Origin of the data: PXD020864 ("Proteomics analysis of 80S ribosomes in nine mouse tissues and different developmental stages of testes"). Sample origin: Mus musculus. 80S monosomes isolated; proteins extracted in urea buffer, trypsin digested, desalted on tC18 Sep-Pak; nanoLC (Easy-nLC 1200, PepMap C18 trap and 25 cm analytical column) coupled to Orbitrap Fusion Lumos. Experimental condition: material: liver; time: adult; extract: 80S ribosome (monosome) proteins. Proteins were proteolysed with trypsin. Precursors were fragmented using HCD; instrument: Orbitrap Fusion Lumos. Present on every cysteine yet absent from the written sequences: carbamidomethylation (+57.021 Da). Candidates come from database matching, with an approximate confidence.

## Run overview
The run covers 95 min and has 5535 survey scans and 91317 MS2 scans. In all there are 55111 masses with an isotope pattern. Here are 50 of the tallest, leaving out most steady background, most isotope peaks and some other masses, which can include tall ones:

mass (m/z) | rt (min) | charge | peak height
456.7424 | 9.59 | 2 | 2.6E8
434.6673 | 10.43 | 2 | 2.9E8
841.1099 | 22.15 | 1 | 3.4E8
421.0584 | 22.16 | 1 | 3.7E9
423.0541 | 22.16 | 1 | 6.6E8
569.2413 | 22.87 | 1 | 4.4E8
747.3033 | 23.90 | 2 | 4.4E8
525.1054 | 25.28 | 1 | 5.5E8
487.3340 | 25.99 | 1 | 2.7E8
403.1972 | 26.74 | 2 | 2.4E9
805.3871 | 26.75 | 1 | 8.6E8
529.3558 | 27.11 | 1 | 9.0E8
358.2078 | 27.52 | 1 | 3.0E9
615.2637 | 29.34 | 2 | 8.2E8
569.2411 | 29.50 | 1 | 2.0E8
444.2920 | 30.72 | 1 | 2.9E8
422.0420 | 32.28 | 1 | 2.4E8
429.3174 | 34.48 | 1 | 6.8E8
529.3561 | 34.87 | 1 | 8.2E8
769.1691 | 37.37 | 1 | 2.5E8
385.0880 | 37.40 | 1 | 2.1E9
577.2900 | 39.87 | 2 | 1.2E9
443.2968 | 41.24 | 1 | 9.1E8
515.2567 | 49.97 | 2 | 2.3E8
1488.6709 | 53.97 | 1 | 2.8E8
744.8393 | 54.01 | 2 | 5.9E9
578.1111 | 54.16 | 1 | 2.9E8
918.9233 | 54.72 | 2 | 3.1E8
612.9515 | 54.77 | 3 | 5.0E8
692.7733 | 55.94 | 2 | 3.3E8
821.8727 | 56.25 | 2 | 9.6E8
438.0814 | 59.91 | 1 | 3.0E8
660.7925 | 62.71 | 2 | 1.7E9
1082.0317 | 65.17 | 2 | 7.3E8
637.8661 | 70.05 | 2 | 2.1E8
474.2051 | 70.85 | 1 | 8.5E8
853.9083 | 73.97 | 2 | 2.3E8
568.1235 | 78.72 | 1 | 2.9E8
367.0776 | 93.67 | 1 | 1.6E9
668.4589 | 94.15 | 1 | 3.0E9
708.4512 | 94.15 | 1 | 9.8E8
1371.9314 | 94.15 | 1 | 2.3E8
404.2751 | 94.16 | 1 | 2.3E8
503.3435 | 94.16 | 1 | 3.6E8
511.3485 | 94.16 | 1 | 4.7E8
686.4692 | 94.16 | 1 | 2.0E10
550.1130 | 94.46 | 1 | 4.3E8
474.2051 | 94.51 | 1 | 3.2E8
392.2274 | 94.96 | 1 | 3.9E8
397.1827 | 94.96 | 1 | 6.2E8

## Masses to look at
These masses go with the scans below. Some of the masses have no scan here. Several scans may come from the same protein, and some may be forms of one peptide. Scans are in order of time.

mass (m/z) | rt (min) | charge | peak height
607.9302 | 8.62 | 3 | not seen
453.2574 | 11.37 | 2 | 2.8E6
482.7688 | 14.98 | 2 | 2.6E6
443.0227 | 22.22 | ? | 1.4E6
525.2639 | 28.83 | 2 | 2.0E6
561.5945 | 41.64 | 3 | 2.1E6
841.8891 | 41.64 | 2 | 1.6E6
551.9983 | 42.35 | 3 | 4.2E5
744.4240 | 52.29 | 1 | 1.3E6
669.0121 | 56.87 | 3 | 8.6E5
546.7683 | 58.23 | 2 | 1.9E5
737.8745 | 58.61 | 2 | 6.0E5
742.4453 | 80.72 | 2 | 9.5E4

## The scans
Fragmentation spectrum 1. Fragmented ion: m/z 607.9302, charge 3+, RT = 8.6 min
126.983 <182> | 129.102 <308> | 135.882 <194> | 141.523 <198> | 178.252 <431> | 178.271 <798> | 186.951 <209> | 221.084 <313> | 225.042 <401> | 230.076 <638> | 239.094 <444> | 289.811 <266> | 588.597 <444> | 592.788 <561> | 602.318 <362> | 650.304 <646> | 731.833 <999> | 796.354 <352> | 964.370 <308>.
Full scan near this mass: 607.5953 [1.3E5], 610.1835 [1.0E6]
Likeliest peptide: GGDEYDNHCGKEQRR at M+1, 0.90
Annotated peaks: y11^2 = 731.833, y10^2 = 650.304, b3 = 230.076, y9^2 = 592.788, y12^2 = 796.354

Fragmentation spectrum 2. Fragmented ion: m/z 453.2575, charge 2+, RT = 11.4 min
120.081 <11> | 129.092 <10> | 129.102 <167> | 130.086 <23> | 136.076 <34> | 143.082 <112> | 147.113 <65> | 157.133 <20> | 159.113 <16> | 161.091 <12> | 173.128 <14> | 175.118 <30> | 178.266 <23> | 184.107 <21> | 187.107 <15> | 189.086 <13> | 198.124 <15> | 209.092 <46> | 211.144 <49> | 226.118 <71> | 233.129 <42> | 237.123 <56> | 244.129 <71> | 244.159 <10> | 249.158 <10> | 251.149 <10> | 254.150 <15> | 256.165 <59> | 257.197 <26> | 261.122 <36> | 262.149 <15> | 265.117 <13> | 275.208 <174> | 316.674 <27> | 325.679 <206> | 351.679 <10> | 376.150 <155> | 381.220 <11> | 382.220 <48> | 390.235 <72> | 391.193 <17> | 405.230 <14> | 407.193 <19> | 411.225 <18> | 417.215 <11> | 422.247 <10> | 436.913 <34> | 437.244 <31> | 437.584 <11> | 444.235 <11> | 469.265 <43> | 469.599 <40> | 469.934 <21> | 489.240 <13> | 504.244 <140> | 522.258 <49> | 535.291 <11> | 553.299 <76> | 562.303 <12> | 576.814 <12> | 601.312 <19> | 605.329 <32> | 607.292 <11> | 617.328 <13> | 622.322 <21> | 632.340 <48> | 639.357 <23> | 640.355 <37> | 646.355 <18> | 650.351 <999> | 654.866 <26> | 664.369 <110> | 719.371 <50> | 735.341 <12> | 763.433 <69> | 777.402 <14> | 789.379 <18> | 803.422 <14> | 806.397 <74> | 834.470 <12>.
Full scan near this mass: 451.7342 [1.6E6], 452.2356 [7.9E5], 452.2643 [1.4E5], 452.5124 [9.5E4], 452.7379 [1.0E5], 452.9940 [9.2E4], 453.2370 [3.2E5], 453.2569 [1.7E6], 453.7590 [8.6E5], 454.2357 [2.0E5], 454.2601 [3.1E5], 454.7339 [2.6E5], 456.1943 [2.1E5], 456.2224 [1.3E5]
Likeliest peptide: AAIPYDKK, 0.99
Annotated peaks: y5 = 650.351, y5^2 = 325.679, y2 = 275.208, y1-H2O = 129.102, int(PYD) = 376.150, int(PYDK) = 504.244, b2 = 143.082, y4 = 553.299, y3 = 390.235, int(DK) = 244.129, y6 = 763.433, y1 = 147.113, b3 = 256.165, int(IP) = 211.144, y5-H2O = 632.340, y6^2 = 382.220, int(PY-CO) = 233.129, int(PY) = 261.122, immonium Y = 136.076, y5-H2O^2 = 316.674, y2-H2O = 257.197, y1-NH3 = 130.086, int(YDK) = 407.193, y7 = 834.470, y4-H2O = 535.291
Likely co-fragmented peptide: VSNTLESR (2+, m/z 453.24): y1 = 175.118, b2 = 187.107, y2 = 262.149, y3 = 391.193, y5 = 605.329, y6 = 719.371, y7 = 806.397

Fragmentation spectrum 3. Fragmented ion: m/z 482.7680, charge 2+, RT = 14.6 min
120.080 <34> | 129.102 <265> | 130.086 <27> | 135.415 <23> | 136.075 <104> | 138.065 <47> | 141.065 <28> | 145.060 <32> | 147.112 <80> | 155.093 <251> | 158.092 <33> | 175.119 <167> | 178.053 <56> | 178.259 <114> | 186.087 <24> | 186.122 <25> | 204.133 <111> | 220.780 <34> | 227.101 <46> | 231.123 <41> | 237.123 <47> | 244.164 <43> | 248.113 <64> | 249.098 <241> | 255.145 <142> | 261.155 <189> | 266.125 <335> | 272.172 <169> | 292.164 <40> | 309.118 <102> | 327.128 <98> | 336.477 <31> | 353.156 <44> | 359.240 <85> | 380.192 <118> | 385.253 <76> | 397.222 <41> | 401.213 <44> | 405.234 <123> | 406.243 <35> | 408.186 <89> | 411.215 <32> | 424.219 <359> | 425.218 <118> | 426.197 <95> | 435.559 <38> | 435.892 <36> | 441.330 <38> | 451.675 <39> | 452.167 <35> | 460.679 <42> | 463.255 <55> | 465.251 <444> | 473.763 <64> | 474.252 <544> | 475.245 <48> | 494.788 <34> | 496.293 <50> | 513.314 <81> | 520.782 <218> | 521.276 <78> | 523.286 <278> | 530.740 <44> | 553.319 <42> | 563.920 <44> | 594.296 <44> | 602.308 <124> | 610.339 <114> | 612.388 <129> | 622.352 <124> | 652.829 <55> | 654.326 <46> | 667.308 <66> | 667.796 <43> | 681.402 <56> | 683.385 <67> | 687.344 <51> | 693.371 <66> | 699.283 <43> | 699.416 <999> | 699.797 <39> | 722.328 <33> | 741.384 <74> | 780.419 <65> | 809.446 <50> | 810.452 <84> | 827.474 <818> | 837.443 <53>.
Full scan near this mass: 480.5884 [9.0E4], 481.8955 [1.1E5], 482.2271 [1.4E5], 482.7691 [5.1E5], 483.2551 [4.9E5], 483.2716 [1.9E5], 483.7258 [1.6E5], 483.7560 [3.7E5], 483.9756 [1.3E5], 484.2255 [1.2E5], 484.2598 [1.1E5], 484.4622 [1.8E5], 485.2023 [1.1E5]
Likeliest peptide: HQSVQLPR, 0.99
Annotated peaks: y6 = 699.416, y7 = 827.474, precursor-NH3^2 = 474.252, b2 = 266.125, b2-NH3 = 249.098, y2 = 272.172, y1 = 175.119, y2-NH3 = 255.145, y5 = 612.388, y7-H2O^2 = 405.234, y7-NH3 = 810.452, y4 = 513.314, y3 = 385.253, b6 = 693.371, precursor-H2O^2 = 473.763, b2-H2O = 248.113, y6-H2O = 681.402, y4-NH3 = 496.293, b3 = 353.156, y1-NH3 = 158.092
Likely co-fragmented peptide: QGGTVVYGGK (2+, m/z 483.26): y1 = 147.112, b2 = 186.087, y2 = 204.133, y3 = 261.155, y4 = 424.219, y5 = 523.286, y9 = 837.443

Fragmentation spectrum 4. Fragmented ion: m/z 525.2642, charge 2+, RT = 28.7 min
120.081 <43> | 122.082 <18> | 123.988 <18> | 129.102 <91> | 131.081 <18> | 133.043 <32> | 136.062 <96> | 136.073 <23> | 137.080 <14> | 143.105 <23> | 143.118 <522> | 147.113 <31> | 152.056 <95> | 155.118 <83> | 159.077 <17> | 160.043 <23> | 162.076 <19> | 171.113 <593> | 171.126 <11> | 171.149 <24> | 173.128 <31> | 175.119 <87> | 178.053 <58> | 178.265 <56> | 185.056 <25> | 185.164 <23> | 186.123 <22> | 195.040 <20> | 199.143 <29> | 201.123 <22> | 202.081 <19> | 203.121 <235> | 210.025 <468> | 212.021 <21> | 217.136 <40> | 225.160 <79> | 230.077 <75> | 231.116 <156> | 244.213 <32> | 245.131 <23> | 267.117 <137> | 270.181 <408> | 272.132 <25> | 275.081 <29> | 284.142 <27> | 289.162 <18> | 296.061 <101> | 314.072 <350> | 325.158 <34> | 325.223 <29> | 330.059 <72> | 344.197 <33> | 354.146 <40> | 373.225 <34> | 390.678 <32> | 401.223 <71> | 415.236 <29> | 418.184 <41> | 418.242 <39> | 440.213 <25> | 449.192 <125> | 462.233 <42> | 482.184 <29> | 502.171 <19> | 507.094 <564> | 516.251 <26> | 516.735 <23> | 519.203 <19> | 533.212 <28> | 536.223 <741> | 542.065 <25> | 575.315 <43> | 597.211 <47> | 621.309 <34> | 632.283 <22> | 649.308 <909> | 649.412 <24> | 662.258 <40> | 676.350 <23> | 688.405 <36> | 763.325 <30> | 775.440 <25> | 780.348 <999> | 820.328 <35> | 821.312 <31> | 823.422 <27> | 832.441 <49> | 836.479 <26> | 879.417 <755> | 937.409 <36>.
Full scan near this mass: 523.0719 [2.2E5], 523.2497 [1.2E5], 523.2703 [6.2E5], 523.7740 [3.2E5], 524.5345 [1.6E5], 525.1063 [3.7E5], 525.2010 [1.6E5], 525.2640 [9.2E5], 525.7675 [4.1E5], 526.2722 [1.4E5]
Likeliest peptide: AVVMISCNR, 0.99
Annotated peaks: y6 = 780.348, y5 = 649.308, y7 = 879.417, y4 = 536.223, b2 = 171.113, a2 = 143.118, b3 = 270.181, int(VM-CO) = 203.121, int(VM) = 231.116, y3 = 449.192, y1 = 175.119, b4 = 401.223, int(MI-CO) = 217.136, y5^2 = 325.158, a4 = 373.225, int(VMI) = 344.197, immonium C(cam) = 133.043, y6^2 = 390.678, int(IS-CO) = 173.128, y6-NH3 = 763.325, int(VV) = 199.143, int(CN) = 275.081, y7^2 = 440.213, y2-NH3 = 272.132, int(VV-CO) = 171.149, int(MI) = 245.131, int(IS) = 201.123, y5-NH3 = 632.283, y4-NH3 = 519.203, y2 = 289.162

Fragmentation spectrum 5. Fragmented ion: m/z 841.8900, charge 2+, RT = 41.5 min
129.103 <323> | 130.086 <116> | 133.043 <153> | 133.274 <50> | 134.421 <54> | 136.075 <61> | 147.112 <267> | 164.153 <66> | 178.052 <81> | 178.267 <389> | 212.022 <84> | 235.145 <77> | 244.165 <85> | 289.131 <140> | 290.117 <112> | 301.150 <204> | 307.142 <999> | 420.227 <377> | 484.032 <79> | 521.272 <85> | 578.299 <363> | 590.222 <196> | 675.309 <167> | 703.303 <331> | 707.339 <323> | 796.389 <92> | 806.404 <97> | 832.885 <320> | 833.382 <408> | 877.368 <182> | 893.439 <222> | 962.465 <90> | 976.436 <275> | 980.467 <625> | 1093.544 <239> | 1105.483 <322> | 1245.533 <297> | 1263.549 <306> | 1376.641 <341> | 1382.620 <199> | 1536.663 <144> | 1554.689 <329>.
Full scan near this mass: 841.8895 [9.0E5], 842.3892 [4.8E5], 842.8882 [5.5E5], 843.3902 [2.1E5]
Likeliest peptide: KGDCEISSVEGTLCK, 0.99
Annotated peaks: y2 = 307.142, y9 = 980.467, precursor-NH3^2 = 833.382, y3 = 420.227, y5 = 578.299, b13 = 1376.641, b6 = 703.303, y14 = 1554.689, y1-H2O = 129.103, y6 = 707.339, b10 = 1105.483, precursor-H2O^2 = 832.885, b12 = 1263.549, b12-H2O = 1245.533, b9 = 976.436, y1 = 147.112, y10 = 1093.544, y8 = 893.439, b3 = 301.150, y12 = 1382.620, b5 = 590.222, b8 = 877.368, a6 = 675.309, immonium C(cam) = 133.043, b14 = 1536.663, y2-H2O = 289.131, y1-NH3 = 130.086, y2-NH3 = 290.117, y7 = 806.404, y9-H2O = 962.465, y4 = 521.272

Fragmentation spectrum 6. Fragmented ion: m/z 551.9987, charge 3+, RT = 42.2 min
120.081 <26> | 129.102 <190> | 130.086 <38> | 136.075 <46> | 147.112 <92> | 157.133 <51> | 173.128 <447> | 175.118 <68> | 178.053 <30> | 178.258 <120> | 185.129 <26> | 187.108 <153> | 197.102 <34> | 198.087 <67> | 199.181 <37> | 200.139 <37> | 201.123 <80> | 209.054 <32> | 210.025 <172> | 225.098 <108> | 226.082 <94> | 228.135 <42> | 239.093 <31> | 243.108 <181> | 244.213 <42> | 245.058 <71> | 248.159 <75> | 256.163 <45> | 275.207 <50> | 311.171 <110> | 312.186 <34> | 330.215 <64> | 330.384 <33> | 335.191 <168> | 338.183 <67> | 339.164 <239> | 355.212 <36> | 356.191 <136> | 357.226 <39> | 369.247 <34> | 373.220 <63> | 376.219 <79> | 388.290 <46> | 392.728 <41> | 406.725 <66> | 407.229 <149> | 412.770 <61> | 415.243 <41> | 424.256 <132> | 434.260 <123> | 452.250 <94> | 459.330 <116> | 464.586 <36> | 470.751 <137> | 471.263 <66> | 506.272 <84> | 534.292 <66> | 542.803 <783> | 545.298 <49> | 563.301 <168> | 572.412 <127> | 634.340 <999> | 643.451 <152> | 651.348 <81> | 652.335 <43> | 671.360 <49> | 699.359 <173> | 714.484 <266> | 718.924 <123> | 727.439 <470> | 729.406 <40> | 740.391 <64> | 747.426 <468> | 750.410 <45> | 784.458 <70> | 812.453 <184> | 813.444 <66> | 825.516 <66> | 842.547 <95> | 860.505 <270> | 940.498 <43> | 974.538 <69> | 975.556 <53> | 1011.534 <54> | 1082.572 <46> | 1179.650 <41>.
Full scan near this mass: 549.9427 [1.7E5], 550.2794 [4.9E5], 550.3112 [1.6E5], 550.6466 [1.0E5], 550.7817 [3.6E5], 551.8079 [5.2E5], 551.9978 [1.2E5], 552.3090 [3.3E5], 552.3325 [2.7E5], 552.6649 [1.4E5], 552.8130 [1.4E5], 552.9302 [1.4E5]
Likeliest peptide: SINRPMLQAAIALKK, 0.99
Annotated peaks: y13^2 = 727.439, a2 = 173.128, y7 = 714.484, y1-H2O = 129.102, b7 = 812.453, b6 = 699.359, y6 = 643.451, b8^2 = 470.751, y5 = 572.412, y13-NH3^2 = 718.924, y4 = 459.330, y8 = 842.547, y1 = 147.112, b9^2 = 506.272, b2 = 201.123, b7^2 = 406.725, y8-NH3 = 825.516, b4 = 471.263, b9 = 1011.534, y2 = 275.207, a6 = 671.360, y3 = 388.290, b10 = 1082.572, int(AAI) = 256.163, b8 = 940.498, y1-NH3 = 130.086, int(AIAL) = 369.247
Likely co-fragmented peptide: QNLIAEVSTK (2+, m/z 551.81): b2 = 243.108, y2 = 248.159, y3 = 335.191, b3 = 356.191, y4 = 434.260, y5 = 563.301, y6 = 634.340, y7 = 747.426, y8 = 860.505

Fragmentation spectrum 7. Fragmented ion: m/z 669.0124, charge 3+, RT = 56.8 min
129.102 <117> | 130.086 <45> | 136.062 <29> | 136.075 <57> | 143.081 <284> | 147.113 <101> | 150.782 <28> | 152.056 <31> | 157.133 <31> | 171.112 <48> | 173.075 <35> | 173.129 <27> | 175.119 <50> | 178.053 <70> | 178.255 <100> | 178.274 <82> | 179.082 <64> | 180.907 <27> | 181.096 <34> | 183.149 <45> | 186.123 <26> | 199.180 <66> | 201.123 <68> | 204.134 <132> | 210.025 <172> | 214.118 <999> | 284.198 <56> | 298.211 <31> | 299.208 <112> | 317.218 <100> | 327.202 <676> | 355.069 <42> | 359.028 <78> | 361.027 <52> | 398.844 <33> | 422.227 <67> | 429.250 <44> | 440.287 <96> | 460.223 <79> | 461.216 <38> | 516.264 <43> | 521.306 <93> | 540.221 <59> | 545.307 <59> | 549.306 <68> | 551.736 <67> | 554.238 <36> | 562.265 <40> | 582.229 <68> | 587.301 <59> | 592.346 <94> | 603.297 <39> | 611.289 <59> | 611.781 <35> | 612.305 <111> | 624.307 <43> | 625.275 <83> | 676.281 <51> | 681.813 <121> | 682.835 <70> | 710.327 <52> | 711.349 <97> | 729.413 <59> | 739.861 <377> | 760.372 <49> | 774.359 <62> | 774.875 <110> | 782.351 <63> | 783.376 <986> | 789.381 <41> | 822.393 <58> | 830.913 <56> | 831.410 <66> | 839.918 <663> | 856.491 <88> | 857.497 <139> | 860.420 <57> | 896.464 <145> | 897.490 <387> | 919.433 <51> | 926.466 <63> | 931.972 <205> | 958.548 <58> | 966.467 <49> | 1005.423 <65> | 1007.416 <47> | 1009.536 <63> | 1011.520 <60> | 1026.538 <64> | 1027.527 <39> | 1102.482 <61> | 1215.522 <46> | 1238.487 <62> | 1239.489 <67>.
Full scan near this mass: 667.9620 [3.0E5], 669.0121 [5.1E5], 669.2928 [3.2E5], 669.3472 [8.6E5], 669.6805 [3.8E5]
Likeliest peptide: [Carbamyl]-VALLSGGGSGHEPAHAGFIGK, 0.85
Annotated peaks: b2 = 214.118, y17^2 = 783.376, b3 = 327.202, y18^2 = 839.918, y9 = 897.490, y16^2 = 739.861, b1 = 143.081, y20^2 = 931.972, y19^2 = 896.464, y2 = 204.134, y1-H2O = 129.102, a3 = 299.208, y1 = 147.113, y3 = 317.218, y15^2 = 711.349, b4 = 440.287, y6 = 592.346, y5 = 521.306, y14^2 = 682.835, int(LS) = 201.123, y18-NH3^2 = 831.410, y10 = 1026.538, y18-H2O^2 = 830.913, int(IG) = 171.112, y1-NH3 = 130.086, b13^2 = 603.297, int(ALL) = 298.211, int(LS-CO) = 173.129, a2 = 186.123

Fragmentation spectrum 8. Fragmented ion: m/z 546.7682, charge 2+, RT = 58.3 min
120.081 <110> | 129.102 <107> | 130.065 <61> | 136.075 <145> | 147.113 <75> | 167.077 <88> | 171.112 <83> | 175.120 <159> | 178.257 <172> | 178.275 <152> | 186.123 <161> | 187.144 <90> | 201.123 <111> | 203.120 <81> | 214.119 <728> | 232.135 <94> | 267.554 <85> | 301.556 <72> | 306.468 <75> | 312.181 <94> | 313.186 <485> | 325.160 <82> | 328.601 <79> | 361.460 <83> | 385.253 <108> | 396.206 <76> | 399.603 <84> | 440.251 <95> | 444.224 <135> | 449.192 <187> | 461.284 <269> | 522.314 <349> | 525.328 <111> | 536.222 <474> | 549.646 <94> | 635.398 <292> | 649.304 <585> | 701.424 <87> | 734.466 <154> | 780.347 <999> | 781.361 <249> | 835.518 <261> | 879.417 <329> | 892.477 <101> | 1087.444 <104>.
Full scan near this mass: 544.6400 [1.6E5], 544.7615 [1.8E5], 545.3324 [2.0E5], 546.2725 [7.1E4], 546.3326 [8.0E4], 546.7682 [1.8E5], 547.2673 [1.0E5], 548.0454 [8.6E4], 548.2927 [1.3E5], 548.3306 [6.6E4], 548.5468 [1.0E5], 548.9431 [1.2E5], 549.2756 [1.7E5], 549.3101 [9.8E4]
Against scan 4, this peptide measures about 43.01 Da heavier. The peaks in common include that scan's y1, y3, y4, y5, y5^2, y6 and y7. Moved by the same mass: scan 4's b2 to 214.119, b3 to 313.186, b4 to 444.224.
Likeliest peptide: [Carbamyl]-AVVMISCNR, 0.90
Annotated peaks: y6 = 780.347, b2 = 214.119, y5 = 649.304, b3 = 313.186, y4 = 536.222, y7 = 879.417, y3 = 449.192, a2 = 186.123, y1 = 175.120, b4 = 444.224, int(IS) = 201.123, y5^2 = 325.160

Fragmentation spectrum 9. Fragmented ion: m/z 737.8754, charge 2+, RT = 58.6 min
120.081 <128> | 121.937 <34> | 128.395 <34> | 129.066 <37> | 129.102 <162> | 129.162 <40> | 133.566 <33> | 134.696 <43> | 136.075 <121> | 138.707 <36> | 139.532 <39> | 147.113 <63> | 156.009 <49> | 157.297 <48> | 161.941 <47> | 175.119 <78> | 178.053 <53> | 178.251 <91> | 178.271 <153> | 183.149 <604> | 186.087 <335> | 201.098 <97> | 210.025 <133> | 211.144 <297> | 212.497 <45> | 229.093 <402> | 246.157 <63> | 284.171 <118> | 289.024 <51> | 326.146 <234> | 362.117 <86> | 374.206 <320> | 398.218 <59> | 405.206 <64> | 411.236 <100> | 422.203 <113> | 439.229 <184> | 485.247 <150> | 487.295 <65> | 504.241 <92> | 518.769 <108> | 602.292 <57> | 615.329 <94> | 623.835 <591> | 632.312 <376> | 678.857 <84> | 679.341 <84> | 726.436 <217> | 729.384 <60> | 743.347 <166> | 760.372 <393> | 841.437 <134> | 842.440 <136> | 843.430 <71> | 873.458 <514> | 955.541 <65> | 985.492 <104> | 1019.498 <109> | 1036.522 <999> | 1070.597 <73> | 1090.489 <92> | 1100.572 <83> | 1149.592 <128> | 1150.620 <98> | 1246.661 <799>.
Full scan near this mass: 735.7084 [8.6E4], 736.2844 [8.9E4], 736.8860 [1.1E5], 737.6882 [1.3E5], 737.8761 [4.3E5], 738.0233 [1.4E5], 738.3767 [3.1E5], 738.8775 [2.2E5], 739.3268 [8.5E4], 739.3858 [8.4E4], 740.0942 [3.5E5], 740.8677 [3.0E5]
Likeliest peptide: [Carbamyl]-GQPIYIQFSNHK, 0.80
Annotated peaks: y8 = 1036.522, y10 = 1246.661, int(PI-CO) = 183.149, y10^2 = 623.835, y7 = 873.458, b2 = 229.093, y6 = 760.372, y5 = 632.312, int(PIY) = 374.206, int(PI) = 211.144, b3 = 326.146, b4 = 439.229, y6-NH3 = 743.347, y1-H2O = 129.102, y4 = 485.247, y9 = 1149.592, immonium F = 120.081, immonium Y = 136.075, y2 = 284.171, b4-NH3 = 422.203, y8-NH3 = 1019.498, y8^2 = 518.769, a4 = 411.236, a2 = 201.098, y10-NH3^2 = 615.329, y11-H2O^2 = 678.857, y11-NH3^2 = 679.341, b7 = 843.430, int(PIYI) = 487.295, y1 = 147.113, y3 = 398.218, b5 = 602.292

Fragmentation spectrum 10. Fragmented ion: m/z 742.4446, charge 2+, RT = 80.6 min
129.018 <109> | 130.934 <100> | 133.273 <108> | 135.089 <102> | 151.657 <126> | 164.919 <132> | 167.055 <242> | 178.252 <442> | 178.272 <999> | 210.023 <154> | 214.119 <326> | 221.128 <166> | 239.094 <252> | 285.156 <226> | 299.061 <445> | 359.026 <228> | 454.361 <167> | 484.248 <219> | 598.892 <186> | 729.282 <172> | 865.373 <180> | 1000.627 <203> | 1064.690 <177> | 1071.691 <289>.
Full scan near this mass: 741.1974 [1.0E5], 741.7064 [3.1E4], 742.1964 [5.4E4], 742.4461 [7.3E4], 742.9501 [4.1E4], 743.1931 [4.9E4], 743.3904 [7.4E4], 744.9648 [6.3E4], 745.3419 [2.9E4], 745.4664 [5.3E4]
Likeliest peptide: [Carbamyl]-AVAQAGTVGTLLIVK, 0.35
Annotated peaks: b2 = 214.119, y11 = 1071.691, b3 = 285.156, b5 = 484.248, y10 = 1000.627

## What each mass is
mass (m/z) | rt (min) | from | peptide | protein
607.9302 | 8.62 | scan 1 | GGDEYDNHCGKEQRR at M+1 | M6pr
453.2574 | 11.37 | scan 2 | AAIPYDKK | Cd302
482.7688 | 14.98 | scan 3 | HQSVQLPR | Ptbp1
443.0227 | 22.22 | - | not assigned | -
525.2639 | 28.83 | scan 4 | AVVMISCNR | M6pr
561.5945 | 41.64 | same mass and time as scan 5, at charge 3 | KGDCEISSVEGTLCK | Cd302
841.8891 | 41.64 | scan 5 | KGDCEISSVEGTLCK | Cd302
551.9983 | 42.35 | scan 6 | SINRPMLQAAIALKK | Ephx2
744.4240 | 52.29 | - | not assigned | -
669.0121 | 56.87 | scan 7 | [Carbamyl]-VALLSGGGSGHEPAHAGFIGK | Tkfc
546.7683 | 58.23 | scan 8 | [Carbamyl]-AVVMISCNR | M6pr
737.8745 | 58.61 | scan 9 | [Carbamyl]-GQPIYIQFSNHK (uncertain) | Ptbp1, if the peptide is right
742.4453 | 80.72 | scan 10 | [Carbamyl]-AVAQAGTVGTLLIVK (only a guess) | Tkfc, if the peptide is right

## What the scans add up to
- Scans 1, 4 and 8: 2 peptides of Cation-dependent mannose-6-phosphate receptor (M6pr, P24668). These scans cover residues 125-148 of its 278 residues.
- Scans 2 and 5: 2 peptides of CD302 antigen (Cd302, Q9DCG2). These scans cover residues 137-159 of its 228 residues.